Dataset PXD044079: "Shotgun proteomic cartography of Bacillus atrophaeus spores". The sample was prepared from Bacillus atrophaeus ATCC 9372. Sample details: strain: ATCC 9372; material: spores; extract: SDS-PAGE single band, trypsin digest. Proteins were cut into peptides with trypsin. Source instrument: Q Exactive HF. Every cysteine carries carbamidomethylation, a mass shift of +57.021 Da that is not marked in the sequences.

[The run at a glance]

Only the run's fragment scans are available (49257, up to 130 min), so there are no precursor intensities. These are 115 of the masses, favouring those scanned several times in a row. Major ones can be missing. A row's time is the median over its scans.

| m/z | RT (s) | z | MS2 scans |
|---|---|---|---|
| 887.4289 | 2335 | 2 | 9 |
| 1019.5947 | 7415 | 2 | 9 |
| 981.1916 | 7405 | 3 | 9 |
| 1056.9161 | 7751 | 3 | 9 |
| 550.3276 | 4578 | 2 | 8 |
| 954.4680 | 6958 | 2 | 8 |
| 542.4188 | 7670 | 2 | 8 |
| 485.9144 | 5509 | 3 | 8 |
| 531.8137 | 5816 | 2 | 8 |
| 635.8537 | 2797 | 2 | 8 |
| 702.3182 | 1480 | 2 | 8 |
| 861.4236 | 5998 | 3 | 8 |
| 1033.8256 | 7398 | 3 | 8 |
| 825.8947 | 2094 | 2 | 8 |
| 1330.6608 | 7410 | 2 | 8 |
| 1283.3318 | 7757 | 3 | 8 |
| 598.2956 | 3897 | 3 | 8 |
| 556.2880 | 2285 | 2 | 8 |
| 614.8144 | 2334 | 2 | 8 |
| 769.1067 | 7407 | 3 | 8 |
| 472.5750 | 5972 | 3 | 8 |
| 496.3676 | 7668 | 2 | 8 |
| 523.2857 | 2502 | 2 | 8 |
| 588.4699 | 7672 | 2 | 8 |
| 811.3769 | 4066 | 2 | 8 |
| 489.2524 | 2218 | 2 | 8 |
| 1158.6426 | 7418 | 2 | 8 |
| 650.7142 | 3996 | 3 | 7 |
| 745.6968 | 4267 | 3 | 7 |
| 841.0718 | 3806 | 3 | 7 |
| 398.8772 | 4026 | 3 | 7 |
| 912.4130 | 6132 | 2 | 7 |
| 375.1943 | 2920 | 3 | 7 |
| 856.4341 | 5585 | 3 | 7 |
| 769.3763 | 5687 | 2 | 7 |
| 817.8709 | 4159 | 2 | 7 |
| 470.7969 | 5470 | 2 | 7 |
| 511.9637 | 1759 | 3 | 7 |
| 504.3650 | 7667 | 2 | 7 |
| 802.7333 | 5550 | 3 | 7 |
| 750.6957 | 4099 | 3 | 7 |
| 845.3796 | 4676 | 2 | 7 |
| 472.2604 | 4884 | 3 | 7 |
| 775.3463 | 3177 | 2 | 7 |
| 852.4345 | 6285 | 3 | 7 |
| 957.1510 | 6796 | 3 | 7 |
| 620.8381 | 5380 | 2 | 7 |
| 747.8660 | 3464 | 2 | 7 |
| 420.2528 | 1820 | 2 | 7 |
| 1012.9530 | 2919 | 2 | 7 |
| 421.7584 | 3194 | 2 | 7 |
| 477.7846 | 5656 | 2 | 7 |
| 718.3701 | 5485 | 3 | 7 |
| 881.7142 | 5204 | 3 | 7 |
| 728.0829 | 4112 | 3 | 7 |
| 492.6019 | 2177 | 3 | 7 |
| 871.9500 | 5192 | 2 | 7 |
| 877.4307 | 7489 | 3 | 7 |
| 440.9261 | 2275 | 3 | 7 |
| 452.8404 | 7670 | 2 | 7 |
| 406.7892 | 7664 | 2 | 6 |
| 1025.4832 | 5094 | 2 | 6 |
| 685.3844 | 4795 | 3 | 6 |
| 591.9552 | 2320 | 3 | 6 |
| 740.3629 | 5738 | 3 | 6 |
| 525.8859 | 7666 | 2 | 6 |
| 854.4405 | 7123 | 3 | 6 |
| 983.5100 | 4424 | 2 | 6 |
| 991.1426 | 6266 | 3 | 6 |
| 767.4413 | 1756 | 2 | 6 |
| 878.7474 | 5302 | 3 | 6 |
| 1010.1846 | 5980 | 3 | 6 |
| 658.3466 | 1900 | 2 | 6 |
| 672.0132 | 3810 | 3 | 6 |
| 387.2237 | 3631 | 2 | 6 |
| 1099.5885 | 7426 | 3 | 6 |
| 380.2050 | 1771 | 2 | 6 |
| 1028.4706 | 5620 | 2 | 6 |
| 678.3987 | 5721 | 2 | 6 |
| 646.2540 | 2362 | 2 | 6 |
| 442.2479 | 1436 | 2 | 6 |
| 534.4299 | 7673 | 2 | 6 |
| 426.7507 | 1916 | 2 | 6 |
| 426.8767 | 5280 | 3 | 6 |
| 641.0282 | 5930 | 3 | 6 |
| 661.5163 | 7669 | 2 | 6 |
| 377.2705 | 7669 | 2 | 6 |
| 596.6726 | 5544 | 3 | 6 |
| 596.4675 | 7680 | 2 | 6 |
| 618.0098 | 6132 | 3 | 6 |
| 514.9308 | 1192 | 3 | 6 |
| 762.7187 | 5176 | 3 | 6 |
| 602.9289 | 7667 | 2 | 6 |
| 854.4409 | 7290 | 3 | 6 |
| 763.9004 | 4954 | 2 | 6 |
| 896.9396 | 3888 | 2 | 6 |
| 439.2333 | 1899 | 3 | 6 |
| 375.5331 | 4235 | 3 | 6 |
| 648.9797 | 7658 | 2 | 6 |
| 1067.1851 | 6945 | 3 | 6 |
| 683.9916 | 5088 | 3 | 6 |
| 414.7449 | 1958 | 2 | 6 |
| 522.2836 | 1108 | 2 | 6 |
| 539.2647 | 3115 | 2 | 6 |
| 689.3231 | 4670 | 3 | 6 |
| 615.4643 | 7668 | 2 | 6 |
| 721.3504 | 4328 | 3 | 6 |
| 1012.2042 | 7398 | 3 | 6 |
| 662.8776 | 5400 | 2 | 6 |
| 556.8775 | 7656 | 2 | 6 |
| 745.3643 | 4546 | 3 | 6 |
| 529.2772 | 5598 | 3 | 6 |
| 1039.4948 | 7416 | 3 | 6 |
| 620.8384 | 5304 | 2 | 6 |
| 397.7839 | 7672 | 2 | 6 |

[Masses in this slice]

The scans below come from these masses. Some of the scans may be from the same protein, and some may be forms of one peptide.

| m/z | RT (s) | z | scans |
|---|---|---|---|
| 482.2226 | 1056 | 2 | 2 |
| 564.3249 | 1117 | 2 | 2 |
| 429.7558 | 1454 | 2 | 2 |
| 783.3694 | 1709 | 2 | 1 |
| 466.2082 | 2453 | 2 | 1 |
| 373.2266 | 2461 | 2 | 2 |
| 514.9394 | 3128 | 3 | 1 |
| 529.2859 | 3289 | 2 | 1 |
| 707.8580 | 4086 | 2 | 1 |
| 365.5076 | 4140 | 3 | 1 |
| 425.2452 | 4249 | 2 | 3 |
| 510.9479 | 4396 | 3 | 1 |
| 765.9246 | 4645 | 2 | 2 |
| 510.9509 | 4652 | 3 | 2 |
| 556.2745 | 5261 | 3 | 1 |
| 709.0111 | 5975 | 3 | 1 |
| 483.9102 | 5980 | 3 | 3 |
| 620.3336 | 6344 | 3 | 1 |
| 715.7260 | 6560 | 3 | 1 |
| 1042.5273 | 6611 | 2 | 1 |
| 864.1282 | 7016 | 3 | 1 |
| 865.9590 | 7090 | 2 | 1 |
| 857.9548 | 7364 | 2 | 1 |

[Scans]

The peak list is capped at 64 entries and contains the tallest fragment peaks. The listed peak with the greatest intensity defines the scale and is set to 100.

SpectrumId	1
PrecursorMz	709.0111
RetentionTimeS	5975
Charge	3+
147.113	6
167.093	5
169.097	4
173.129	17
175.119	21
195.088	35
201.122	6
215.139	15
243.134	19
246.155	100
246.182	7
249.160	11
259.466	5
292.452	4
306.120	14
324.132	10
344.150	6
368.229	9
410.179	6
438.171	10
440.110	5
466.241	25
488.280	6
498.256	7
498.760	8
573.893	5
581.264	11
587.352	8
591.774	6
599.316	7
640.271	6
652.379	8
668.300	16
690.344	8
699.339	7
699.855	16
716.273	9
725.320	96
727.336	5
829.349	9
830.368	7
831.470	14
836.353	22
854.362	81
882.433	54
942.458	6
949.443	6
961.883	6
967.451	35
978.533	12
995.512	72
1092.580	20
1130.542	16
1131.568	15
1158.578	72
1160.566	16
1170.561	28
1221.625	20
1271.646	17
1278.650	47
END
Ion assignments: y1 175.119, y3 466.241, y4 581.264, y5 668.300, y6 725.320, y7 854.362, y8 967.451, b3 344.150, b5 599.316, b8 882.433, b9 995.512, b9++ 498.256, b10 1158.578, b11 1271.646, y7-H2O 836.353, y8-H2O 949.443, internal PA 169.097, internal LE-CO 215.139, internal LE 243.134, b9++ isotope 498.760
Assignment: DDLVRPADLYLEGSDQYR
P(correct): 0.99
Protein: Isoleucine--tRNA ligase (ileS, A0ABM5LW45)
Probably co-isolated: HGENFMILLDAR/2 at m/z 708.36, with b2 195.088, y2 246.155, b3 324.132, b4 438.171, y5 587.352, y7 831.470, y9 1092.580, b10 1170.561, y10 1221.625, y11 1278.650

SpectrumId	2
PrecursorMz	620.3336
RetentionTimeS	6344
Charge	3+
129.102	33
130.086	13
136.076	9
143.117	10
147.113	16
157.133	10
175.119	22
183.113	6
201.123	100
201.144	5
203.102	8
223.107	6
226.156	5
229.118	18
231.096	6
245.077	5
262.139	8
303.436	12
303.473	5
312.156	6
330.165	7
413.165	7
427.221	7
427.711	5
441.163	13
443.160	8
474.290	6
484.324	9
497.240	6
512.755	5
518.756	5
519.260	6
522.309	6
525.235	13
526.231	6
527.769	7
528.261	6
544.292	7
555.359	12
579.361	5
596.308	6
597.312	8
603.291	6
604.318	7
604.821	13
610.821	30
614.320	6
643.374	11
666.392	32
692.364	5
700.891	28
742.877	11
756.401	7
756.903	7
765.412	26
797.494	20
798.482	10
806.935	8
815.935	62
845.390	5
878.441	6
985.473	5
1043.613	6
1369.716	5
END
Ion assignments: y1 147.113, y2 262.139, y4 474.290, y9 1043.613, y9++ 522.309, y11++ 643.374, y12++ 700.891, y13++ 765.412, y14++ 815.935, y14+++ 544.292, b2 229.118, b3 330.165, b13++ 742.877, y1-H2O 129.102, y1-NH3 130.086, y12-NH3++ 692.364, y13-H2O++ 756.401, y13-NH3++ 756.903, y14-H2O++ 806.935, b3-H2O 312.156, a2 201.123, p-H2O+++ 614.320, internal TE-CO 203.102, internal TE 231.096, internal ED 245.077
Assignment: DLTEDELGKIRDVIDK
P(correct): 0.90
Protein: Small ribosomal subunit protein uS13 (rpsM, A0ABM5M3P9)

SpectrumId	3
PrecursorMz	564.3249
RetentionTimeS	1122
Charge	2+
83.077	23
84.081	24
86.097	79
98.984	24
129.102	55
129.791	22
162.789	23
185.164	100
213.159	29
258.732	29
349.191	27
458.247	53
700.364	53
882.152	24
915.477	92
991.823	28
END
Ion assignments: y7 700.364, y9 915.477, y9++ 458.247, b2 213.159, y1-H2O 129.102, a2 185.164, immonium K-NH3 84.081, immonium L/I 86.097
Assignment: VISKDVGANPK
P(correct): 0.60
Protein: Isoleucine--tRNA ligase (ileS, A0ABM5LW45), if the peptide is right

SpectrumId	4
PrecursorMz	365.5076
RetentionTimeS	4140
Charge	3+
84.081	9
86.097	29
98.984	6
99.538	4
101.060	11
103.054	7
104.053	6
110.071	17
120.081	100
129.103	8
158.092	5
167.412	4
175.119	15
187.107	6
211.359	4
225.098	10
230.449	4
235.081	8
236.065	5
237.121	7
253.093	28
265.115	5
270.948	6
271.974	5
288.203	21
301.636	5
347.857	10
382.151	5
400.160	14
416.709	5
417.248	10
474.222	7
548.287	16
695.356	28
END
Ion assignments: y1 175.119, y2 288.203, y3 417.248, y4 548.287, y5 695.356, y6++ 416.709, y7++ 474.222, b3 400.160, y1-NH3 158.092, b3-H2O 382.151, b4-H2O++ 265.115, internal DH-CO 225.098, internal DH 253.093, immonium L/I 86.097, immonium M 104.053, immonium H 110.071, immonium F 120.081
Assignment: FDHFMELR
P(correct): 0.99
Protein: Isoleucine--tRNA ligase (ileS, A0ABM5LW45)

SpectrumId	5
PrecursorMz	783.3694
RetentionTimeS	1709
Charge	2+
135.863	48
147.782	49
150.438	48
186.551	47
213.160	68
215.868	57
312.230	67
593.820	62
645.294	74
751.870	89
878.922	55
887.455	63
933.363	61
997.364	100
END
Ion assignments: y8 997.364, b2 213.160, b3 312.230
Assignment: IVVEKAEGEM(ox)CER
P(correct): 0.90
Protein: Isoleucine--tRNA ligase (ileS, A0ABM5LW45)

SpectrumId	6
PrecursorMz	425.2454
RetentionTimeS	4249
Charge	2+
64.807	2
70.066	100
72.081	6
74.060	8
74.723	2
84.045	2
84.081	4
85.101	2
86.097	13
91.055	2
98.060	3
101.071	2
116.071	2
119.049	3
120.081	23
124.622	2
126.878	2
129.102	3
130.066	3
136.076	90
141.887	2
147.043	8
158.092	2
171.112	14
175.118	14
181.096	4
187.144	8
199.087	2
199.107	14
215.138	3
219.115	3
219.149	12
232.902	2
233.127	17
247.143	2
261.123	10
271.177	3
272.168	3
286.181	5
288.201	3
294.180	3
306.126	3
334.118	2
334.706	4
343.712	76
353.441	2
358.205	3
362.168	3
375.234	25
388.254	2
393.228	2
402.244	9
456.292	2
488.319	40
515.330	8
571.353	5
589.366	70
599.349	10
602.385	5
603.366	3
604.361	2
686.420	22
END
Ion assignments: y1 175.118, y2 288.201, y3 375.234, y4 488.319, y5 589.366, y6 686.420, y6++ 343.712, b2 261.123, b3 362.168, y1-NH3 158.092, y2-NH3 271.177, y3-NH3 358.205, y5-H2O 571.353, y5-H2O++ 286.181, y6-H2O++ 334.706, a2 233.127, internal PT-CO 171.112, internal PT-H2O 181.096, internal TL-CO 187.144, internal PT 199.107, internal TL 215.138, immonium P 70.066, immonium T 74.060, immonium L/I 86.097, immonium Y 136.076
Assignment: YPTLSLR
P(correct): 0.99
Protein: Isoleucine--tRNA ligase (ileS, A0ABM5LW45)

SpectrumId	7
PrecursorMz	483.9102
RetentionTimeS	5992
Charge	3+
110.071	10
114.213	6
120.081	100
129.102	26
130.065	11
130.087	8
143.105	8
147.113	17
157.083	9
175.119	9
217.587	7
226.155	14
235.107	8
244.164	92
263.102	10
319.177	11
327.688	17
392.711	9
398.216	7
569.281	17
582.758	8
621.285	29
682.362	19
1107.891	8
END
Ion assignments: y1 147.113, y2 244.164, y5 621.285, b3 398.216, b5 569.281, b6 682.362, y1-H2O 129.102, y1-NH3 130.087, y2-H2O 226.155, internal FD-CO 235.107, internal FD 263.102, immonium H 110.071, immonium F 120.081
Assignment: FLHGNLFDFDPK
P(correct): 0.99
Protein: Isoleucine--tRNA ligase (ileS, A0ABM5LW45)

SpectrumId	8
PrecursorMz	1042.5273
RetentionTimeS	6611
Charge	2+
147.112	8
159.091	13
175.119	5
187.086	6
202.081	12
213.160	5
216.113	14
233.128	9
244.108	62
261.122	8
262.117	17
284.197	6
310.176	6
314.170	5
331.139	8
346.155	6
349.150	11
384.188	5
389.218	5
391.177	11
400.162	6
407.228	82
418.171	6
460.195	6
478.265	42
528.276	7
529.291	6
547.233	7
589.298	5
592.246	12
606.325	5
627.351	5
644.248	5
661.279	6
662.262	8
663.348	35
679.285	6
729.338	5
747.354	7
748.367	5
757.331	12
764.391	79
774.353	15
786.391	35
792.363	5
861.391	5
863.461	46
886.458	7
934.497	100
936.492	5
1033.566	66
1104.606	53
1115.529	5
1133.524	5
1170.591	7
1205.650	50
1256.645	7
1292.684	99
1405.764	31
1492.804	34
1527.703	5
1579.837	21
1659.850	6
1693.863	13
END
Ion assignments: y1 147.112, y2 310.176, y3 407.228, y4 478.265, y5 606.325, y6 663.348, y7 764.391, y8 863.461, y9 934.497, y10 1033.566, y11 1104.606, y12 1205.650, y13 1292.684, y14 1405.764, y15 1492.804, y16 1579.837, y17 1693.863, b2 244.108, b3 391.177, b5 592.246, b6 679.285, b7 792.363, y3-H2O 389.218, y5-NH3 589.298, b6-H2O 661.279, b6-NH3 662.262, b7-H2O 774.353, b8-H2O 861.391, b11-NH3 1133.524, a2 216.113, internal NS 202.081, internal PY-CO 233.128, internal PY 261.122, internal FN 262.117, internal FNS-H2O 331.139, internal FNS 349.150, immonium W 159.091
Assignment: GWFNSSLSTAVAVTGQAPYK
P(correct): 0.99
Protein: Isoleucine--tRNA ligase (ileS, A0ABM5LW45)

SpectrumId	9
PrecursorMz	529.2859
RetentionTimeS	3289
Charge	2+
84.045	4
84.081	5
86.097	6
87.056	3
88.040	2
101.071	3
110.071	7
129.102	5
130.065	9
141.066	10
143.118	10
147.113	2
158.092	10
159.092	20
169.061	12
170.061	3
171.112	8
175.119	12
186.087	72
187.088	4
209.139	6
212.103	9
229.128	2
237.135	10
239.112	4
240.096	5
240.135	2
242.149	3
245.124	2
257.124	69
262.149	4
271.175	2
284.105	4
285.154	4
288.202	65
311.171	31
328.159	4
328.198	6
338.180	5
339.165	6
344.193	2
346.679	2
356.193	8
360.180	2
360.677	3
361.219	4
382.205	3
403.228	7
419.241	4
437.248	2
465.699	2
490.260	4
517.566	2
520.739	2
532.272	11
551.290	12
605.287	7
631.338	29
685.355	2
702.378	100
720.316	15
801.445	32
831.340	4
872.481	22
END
Ion assignments: y1 175.119, y2 288.202, y3 403.228, y4 532.272, y5 631.338, y6 702.378, y7 801.445, y8 872.481, b2 186.087, b3 257.124, b4 356.193, y2-NH3 271.175, y6-NH3 685.355, b2-NH3 169.061, b3-H2O 239.112, b3-NH3 240.096, b4-H2O 338.180, b4-NH3 339.165, a2 158.092, a3 229.128, a4 328.198, internal AV-CO 143.118, internal AV 171.112, internal AVA 242.149, internal NAV 285.154, immonium E-H2O 84.045, immonium L/I 86.097, immonium N 87.056, immonium D 88.040
Assignment: ANAVAVEDLR
P(correct): 0.99
Protein: Isoleucine--tRNA ligase (ileS, A0ABM5LW45)
Probably co-isolated: HVTVNWQDDEVSR/3 at m/z 528.92, with b2 237.135, y2 262.149, y3 361.219, b4 437.248, y4 490.260, b5 551.290, y5 605.287, y6 720.316

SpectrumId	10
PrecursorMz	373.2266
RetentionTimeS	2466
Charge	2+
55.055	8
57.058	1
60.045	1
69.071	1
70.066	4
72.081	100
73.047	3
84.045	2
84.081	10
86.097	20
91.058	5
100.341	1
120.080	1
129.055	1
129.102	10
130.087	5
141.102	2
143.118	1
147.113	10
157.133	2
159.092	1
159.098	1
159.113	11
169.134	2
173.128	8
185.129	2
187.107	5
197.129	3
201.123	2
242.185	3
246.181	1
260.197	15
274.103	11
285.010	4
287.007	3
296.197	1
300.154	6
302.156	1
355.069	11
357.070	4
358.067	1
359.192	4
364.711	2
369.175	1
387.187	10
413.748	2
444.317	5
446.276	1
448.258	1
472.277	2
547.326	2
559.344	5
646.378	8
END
Ion assignments: y1 147.113, y2 260.197, y4 444.317, y5 559.344, y6 646.378, b2 187.107, y1-H2O 129.102, y1-NH3 130.087, y2-H2O 242.185, a2 159.113, p-NH3++ 364.711, internal AI-CO 157.133, internal AI 185.129, internal SDA 274.103, internal DAI 300.154, internal SDAI 387.187, immonium S 60.045, immonium V 72.081, immonium K-NH3 84.081, immonium L/I 86.097
Assignment: VSDAILK
P(correct): 0.99
Protein: Isoleucine--tRNA ligase (ileS, A0ABM5LW45)

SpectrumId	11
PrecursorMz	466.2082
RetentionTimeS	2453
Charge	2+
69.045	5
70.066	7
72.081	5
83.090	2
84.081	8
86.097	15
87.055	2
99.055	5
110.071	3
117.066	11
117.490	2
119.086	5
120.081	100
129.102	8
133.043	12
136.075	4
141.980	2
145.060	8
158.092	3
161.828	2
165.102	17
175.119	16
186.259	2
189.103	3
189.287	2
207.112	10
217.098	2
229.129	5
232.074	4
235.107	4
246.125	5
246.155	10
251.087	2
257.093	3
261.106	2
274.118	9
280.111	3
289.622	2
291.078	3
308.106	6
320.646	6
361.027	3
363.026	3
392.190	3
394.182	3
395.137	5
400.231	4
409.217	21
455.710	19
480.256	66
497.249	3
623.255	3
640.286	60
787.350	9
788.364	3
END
Ion assignments: y1 175.119, y2 246.155, y3 409.217, y4 480.256, y5 640.286, y5++ 320.646, y6 787.350, y6++ 394.182, b2 145.060, y1-NH3 158.092, y2-NH3 229.129, y3-NH3 392.190, y5-NH3 623.255, b3-H2O 274.118, a2 117.066, internal SF-CO 207.112, internal SF-H2O 217.098, internal CA 232.074, internal SF 235.107, internal FC-CO 280.111, internal FC 308.106, internal SFC 395.137, immonium F 120.081, immonium C(cam) 133.043, immonium Y 136.075
Assignment: GSFCAYAR
P(correct): 0.99
Protein: Amino acid transporter (BATR1942_20195, A0ABN3ZFV7)

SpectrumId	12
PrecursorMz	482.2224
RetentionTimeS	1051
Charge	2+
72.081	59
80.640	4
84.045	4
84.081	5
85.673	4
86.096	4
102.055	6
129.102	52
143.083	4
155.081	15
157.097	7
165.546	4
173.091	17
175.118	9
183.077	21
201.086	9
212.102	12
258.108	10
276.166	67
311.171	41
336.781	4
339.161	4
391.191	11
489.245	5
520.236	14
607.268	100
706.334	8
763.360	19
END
Ion assignments: y1 175.118, y2 276.166, y3 391.191, y4 520.236, y5 607.268, y6 706.334, y7 763.360, b2 201.086, b3 258.108, b2-H2O 183.077, b4-H2O 339.161, a1 102.055, a2 173.091, internal GV-CO 129.102, internal GV 157.097, immonium V 72.081, immonium E-H2O 84.045
Assignment: EAGVSEDTR
P(correct): 0.99
Protein: Small ribosomal subunit protein uS13 (rpsM, A0ABM5M3P9)

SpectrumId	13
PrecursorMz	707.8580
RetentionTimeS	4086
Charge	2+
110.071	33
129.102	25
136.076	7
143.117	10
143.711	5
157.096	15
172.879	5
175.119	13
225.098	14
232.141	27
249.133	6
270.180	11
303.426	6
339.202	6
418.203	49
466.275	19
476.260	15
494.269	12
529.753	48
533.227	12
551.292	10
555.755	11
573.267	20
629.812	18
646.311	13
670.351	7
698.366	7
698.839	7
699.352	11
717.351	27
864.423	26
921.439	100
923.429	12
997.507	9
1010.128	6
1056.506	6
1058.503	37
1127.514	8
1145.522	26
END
Ion assignments: y1 175.119, y2 232.141, y4 418.203, y5 533.227, y6 646.311, y7 717.351, y8 864.423, y9 921.439, y10 1058.503, y10++ 529.753, y11 1145.522, y11++ 573.267, y12++ 629.812, b2 157.096, b3 270.180, b5 494.269, b6 551.292, b7 698.366, b10 997.507, y11-H2O 1127.514, y13-H2O++ 670.351, b4-H2O 339.202, b5-H2O 476.260, a2 129.102, a5 466.275, p-H2O++ 698.839, p-NH3++ 699.352, internal SH 225.098, immonium H 110.071
Assignment: GVLSHGFALDGEGR
P(correct): 0.99
Protein: Isoleucine--tRNA ligase (ileS, A0ABM5LW45)

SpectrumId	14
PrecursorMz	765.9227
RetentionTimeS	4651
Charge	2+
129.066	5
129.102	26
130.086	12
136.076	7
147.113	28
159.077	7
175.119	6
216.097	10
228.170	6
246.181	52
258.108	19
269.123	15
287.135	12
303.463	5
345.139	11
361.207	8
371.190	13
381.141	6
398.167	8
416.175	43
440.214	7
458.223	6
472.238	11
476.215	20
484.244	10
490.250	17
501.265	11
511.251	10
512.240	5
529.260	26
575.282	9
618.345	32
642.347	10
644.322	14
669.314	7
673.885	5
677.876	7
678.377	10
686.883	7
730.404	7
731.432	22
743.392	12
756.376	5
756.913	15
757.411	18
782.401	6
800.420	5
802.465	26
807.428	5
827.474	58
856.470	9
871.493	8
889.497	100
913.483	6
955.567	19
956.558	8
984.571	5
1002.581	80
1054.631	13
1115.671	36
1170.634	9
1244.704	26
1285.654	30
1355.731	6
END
Ion assignments: y1 147.113, y2 246.181, y3 361.207, y4 490.250, y5 618.345, y6 731.432, y7 802.465, y8 889.497, y9 1002.581, y10 1115.671, y11 1244.704, y12++ 686.883, y13++ 730.404, b2 159.077, b3 287.135, b4 416.175, b5 529.260, b6 642.347, b8 800.420, b11 1170.634, b12 1285.654, y1-H2O 129.102, y1-NH3 130.086, y2-H2O 228.170, y4-H2O 472.238, y8-H2O 871.493, y9-H2O 984.571, y12-NH3 1355.731, y12-H2O++ 677.876, y12-NH3++ 678.377, b3-H2O 269.123, b4-H2O 398.167, b5-H2O 511.251, b5-NH3 512.240, b8-H2O 782.401, a5 501.265, p-H2O++ 756.913, p-NH3++ 757.411, internal SQ 216.097, internal QE 258.108, internal SQE 345.139, internal QEL 371.190, internal SQEL 458.223
Assignment: ASQELLSAIKEDVK
P(correct): 0.99
Protein: Isoleucine--tRNA ligase (ileS, A0ABM5LW45)

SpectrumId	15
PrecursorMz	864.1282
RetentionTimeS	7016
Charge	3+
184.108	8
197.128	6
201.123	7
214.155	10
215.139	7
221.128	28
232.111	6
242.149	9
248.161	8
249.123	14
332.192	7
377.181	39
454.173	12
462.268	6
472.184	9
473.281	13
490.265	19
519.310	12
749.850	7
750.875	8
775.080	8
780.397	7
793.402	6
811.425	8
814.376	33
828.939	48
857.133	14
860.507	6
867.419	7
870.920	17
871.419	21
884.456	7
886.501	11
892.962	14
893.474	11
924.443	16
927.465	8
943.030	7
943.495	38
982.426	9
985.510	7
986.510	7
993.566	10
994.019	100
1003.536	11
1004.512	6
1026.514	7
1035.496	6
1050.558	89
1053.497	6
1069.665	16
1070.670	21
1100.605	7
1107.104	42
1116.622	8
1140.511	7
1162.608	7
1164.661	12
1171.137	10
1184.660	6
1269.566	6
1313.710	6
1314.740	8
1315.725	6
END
Ion assignments: none made
Assignment: unidentified

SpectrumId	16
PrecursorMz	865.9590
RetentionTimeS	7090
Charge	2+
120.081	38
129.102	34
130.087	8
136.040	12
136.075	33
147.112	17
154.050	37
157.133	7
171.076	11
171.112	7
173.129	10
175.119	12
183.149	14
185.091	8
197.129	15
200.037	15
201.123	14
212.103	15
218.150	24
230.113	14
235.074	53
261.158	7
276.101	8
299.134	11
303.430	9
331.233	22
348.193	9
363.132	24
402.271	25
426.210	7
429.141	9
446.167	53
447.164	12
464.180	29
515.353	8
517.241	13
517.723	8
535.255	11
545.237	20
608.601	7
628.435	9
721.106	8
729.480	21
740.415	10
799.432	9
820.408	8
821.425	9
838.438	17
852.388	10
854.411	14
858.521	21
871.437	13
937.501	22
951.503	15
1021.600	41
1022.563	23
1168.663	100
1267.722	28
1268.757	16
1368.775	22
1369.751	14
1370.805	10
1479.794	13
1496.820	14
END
Ion assignments: y1 147.112, y2 218.150, y3 331.233, y4 402.271, y5 515.353, y6 628.435, y7 729.480, y8 858.521, y9 1021.600, y10 1168.663, y11 1267.722, y12 1368.775, y13 1496.820, b2 235.074, b3 363.132, b4 464.180, y1-H2O 129.102, y1-NH3 130.087, y2-NH3 201.123, y13-NH3 1479.794, y13-NH3++ 740.415, b2-CH4SO 171.076, b3-CH4SO 299.134, b4-H2O 446.167, b5-H2O 545.237, internal QT-H2O 212.103, internal QT 230.113, internal M(ox)Q 276.101, internal TVF 348.193, immonium F 120.081, immonium Y 136.075
Assignment: SM(ox)QTVFYETLLALAK
P(correct): 0.99
Protein: Isoleucine--tRNA ligase (ileS, A0ABM5LW45)

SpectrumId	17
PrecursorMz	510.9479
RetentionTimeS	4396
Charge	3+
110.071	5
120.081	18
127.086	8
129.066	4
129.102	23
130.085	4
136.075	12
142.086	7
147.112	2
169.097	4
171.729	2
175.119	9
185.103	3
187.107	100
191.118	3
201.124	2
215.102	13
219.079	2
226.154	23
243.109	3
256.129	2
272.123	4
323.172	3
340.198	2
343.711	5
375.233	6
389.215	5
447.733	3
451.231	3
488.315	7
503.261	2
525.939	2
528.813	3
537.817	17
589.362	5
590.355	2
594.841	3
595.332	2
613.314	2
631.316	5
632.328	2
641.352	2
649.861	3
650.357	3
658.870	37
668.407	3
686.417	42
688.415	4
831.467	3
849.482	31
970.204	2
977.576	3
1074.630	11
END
Compared with scan 6, the neutral mass is about 681.35 Da heavier. Recurring here: scan 6's y1, y3, y4, y5, y6 and y6++.
Ion assignments: y1 175.119, y3 375.233, y4 488.315, y5 589.362, y6 686.417, y6++ 343.711, y7 849.482, y8 977.576, y9 1074.630, y9++ 537.817, y10++ 594.841, y12++ 658.870, b2 215.102, b3 272.123, y6-H2O 668.407, y7-H2O 831.467, y9-H2O++ 528.813, y12-H2O++ 649.861, y12-NH3++ 650.357, b12-H2O++ 613.314, a2 187.107, internal GA 129.066, internal LS 201.124, internal PK 226.154, internal GAN 243.109, internal NPK 340.198, internal PKY 389.215, internal NPKY 503.261, immonium Y 136.075
Assignment: DVGANPKYPTLSLR
P(correct): 0.99
Protein: Isoleucine--tRNA ligase (ileS, A0ABM5LW45)

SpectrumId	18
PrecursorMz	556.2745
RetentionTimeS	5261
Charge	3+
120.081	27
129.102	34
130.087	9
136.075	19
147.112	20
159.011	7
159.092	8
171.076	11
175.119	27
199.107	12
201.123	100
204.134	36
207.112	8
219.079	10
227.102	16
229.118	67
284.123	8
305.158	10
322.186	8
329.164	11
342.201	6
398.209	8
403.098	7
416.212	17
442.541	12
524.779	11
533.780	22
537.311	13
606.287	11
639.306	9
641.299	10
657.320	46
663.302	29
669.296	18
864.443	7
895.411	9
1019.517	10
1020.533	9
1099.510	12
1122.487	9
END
Ion assignments: y1 147.112, y2 204.134, y4 416.212, y7 657.320, y7++ 329.164, y9 895.411, y11 1099.510, y13++ 663.302, y13+++ 442.541, b2 229.118, b3 342.201, y1-H2O 129.102, y1-NH3 130.087, y7-H2O 639.306, a2 201.123, internal PE-CO 199.107, internal PE 227.102, internal PEG 284.123, internal PEGFTH 669.296, immonium F 120.081
Assignment: DLLPEGFTHPGSPN(deam)GK
P(correct): 0.99
Protein: Isoleucine--tRNA ligase (ileS, A0ABM5LW45)

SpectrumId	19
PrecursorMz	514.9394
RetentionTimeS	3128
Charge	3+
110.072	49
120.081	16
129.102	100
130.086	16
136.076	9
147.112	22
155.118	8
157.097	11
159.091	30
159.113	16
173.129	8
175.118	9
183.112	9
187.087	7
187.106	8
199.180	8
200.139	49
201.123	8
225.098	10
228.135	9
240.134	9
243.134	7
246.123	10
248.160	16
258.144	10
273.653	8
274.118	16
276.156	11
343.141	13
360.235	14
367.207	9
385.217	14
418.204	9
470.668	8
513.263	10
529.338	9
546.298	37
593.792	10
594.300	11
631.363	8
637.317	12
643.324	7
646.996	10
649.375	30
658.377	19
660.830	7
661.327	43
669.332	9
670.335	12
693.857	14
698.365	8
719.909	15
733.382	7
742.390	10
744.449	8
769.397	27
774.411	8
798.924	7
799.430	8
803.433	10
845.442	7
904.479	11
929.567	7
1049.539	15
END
Against scan 13, this peptide measures about 128.09 Da heavier. Recurring here: that scan's b2 and b7. Moved by the same mass: scan 13's y2 to 360.235 (y3 here), y4 to 546.298 (y5 here), y5 to 661.327 (y6 here), y6 to 774.411 (y7 here), y7 to 845.442 (y8 here).
Ion assignments: y1 147.112, y3 360.235, y5 546.298, y5++ 273.653, y6 661.327, y7 774.411, y8 845.442, y10 1049.539, y11++ 593.792, y12++ 637.317, y13++ 693.857, b2 157.097, b7 698.365, b8 769.397, y1-NH3 130.086, y6-H2O 643.324, a2 129.102, internal LS-CO 173.129, internal LS-H2O 183.112, internal LS 201.123, internal SH 225.098, immonium H 110.072, immonium F 120.081
Assignment: GVLSHGFALDGEGRK
P(correct): 0.99
Protein: Isoleucine--tRNA ligase (ileS, A0ABM5LW45)

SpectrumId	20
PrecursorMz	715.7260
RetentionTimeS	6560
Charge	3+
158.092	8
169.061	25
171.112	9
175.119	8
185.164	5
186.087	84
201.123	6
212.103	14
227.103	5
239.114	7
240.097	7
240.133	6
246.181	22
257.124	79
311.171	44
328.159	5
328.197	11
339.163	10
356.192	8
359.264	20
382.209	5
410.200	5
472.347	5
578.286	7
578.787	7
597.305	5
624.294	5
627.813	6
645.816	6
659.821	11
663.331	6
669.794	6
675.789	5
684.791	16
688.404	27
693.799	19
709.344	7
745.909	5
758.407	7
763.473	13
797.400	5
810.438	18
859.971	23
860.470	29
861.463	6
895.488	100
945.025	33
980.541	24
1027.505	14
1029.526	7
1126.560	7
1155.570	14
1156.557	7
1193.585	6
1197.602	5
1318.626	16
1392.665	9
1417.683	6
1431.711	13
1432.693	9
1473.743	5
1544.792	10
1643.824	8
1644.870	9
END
Relative to scan 9, the neutral mass is about 1087.60 Da heavier. The peaks in common include scan 9's b2, b3 and b4.
Ion assignments: y2 246.181, y3 359.264, y4 472.347, y6 763.473, y11++ 688.404, y12++ 745.909, y13++ 810.438, y14++ 859.971, y15++ 895.488, y16++ 945.025, y17++ 980.541, b2 186.087, b3 257.124, b4 356.192, y7-NH3 861.463, b2-NH3 169.061, b3-H2O 239.114, b3-NH3 240.097, b4-NH3 339.163, b5-NH3 410.200, a2 158.092, a4 328.197, internal AV 171.112, y14++ isotope 860.470
Assignment: ANAVAVEDLREVDQYILVK
P(correct): 0.99
Protein: Isoleucine--tRNA ligase (ileS, A0ABM5LW45)

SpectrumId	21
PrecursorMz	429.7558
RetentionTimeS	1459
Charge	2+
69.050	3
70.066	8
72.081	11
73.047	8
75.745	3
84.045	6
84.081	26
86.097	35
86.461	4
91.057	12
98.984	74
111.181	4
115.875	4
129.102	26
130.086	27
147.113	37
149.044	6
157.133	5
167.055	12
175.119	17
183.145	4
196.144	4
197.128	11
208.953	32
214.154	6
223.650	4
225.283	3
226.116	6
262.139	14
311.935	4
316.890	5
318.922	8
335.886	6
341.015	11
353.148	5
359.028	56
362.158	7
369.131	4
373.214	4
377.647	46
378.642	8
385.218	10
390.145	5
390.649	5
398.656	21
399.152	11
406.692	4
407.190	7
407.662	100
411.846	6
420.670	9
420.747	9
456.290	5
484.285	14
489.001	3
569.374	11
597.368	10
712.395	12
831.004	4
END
Ion assignments: y1 147.113, y2 262.139, y6++ 373.214, b3 385.218, b4 484.285, b5 597.368, b6 712.395, y1-H2O 129.102, y1-NH3 130.086, a4 456.290, a5 569.374, p-H2O++ 420.747, immonium V 72.081, immonium K-NH3 84.081, immonium L/I 86.097
Assignment: IRDVIDK
P(correct): 0.95
Protein: Small ribosomal subunit protein uS13 (rpsM, A0ABM5M3P9)

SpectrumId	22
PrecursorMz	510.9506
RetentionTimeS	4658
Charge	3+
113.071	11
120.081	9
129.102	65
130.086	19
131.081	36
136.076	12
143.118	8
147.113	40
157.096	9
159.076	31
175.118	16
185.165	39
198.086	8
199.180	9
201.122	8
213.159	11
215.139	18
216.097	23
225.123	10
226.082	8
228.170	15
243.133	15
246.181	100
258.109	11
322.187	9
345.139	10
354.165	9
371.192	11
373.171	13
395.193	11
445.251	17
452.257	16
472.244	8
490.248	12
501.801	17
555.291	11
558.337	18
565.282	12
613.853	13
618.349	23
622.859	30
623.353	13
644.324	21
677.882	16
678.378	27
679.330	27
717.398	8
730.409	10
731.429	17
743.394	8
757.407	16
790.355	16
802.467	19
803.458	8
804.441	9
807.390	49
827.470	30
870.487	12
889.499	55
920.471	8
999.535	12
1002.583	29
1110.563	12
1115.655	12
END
The same neutral mass as scan 14, in a different charge state and at about the same time. The peaks in common include scan 14's y2, y4, y5, y6, y7, y8, y9 and y13++.
Ion assignments: y1 147.113, y2 246.181, y4 490.248, y5 618.349, y6 731.429, y7 802.467, y8 889.499, y8++ 445.251, y9 1002.583, y10++ 558.337, y11++ 622.859, y13++ 730.409, b2 159.076, y1-H2O 129.102, y1-NH3 130.086, y2-H2O 228.170, y4-H2O 472.244, y11-H2O++ 613.853, y12-H2O++ 677.882, y12-NH3++ 678.378, a2 131.081, internal SQ-H2O 198.086, internal LS 201.122, internal EL-CO 215.139, internal SQ 216.097, internal EL-H2O 225.123, internal EL 243.133, internal QE 258.109, internal SQE 345.139, internal QEL 371.192, internal KED 373.171
Assignment: ASQELLSAIKEDVK
P(correct): 0.99
Protein: Isoleucine--tRNA ligase (ileS, A0ABM5LW45)

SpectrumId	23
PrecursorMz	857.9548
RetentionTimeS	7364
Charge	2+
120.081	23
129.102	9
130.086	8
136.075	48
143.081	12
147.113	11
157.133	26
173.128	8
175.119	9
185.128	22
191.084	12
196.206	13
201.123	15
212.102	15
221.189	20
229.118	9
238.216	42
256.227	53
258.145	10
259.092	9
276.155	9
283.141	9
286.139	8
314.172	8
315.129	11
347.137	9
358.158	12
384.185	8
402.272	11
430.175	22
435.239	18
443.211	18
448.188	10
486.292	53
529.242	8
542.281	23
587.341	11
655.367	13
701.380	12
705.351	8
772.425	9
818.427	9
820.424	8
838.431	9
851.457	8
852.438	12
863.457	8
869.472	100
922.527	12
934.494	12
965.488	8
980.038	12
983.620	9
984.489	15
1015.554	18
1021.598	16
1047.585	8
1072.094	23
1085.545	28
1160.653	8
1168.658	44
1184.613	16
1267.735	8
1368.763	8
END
Relative to scan 16, the neutral mass is about 16.01 Da lighter. The peaks in common include scan 16's y1, y4, y9, y10, y11 and y12.
Ion assignments: y1 147.113, y4 402.272, y9 1021.598, y10 1168.658, y11 1267.735, y12 1368.763, b3 347.137, b4 448.188, y1-H2O 129.102, y1-NH3 130.086, y2-NH3 201.123, b4-H2O 430.175, b5-H2O 529.242, a2 191.084, immonium F 120.081, immonium Y 136.075
Assignment: SMQTVFYETLLALAK
P(correct): 0.90
Protein: Isoleucine--tRNA ligase (ileS, A0ABM5LW45)
Probably co-isolated: ALEEVIYFASYVVTDPANTPLEK/3 at m/z 857.11, with b2 185.128, y2 276.155, b3 314.172, b4 443.211, y4 486.292, b5 542.281, y5 587.341, b6 655.367, y6 701.380, y7 772.425, b7 818.427, y8 869.472, y10 1085.545, y11 1184.613

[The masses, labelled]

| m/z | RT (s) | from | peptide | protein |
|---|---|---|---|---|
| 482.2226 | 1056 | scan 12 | EAGVSEDTR | rpsM |
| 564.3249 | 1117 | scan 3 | VISKDVGANPK (uncertain) | ileS, if the peptide is right |
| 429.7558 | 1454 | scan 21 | IRDVIDK | rpsM |
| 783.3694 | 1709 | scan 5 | IVVEKAEGEM(ox)CER | ileS |
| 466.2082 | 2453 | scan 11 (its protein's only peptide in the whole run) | GSFCAYAR | Amino acid transporter (A0ABN3ZFV7) (rests on one peptide) |
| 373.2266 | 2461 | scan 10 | VSDAILK | ileS |
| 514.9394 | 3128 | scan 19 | GVLSHGFALDGEGRK | ileS |
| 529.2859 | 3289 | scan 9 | ANAVAVEDLR | ileS |
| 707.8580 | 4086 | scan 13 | GVLSHGFALDGEGR | ileS |
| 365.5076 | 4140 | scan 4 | FDHFMELR | ileS |
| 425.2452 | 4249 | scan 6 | YPTLSLR | ileS |
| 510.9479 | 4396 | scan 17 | DVGANPKYPTLSLR | ileS |
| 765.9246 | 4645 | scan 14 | ASQELLSAIKEDVK | ileS |
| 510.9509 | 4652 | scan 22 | ASQELLSAIKEDVK | ileS |
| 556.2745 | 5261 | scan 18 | DLLPEGFTHPGSPN(deam)GK | ileS |
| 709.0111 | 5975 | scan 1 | DDLVRPADLYLEGSDQYR | ileS |
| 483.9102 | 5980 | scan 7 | FLHGNLFDFDPK | ileS |
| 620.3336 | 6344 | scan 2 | DLTEDELGKIRDVIDK | rpsM |
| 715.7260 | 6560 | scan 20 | ANAVAVEDLREVDQYILVK | ileS |
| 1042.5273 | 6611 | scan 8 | GWFNSSLSTAVAVTGQAPYK | ileS |
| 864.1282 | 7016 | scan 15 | unassigned | - |
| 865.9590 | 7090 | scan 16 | SM(ox)QTVFYETLLALAK | ileS |
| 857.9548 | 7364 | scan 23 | SMQTVFYETLLALAK | ileS |

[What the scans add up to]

- Scans 1, 4, 5, 6, 7, 8, 9, 10, 13, 14, 16, 17, 18, 19, 20, 22 and 23: 15 peptides of Isoleucine--tRNA ligase (ileS, A0ABM5LW45). These scans cover residues 501-516, 542-594, 632-638, 653-683, 739-753, 799-806, 837-850, 877-889 and 896-909 of its 920 residues. Scan 3 may belong here too.
- Scans 2, 12 and 21: 3 peptides of Small ribosomal subunit protein uS13 (rpsM, A0ABM5M3P9). These scans cover residues 36-44 and 47-62 of its 121 residues.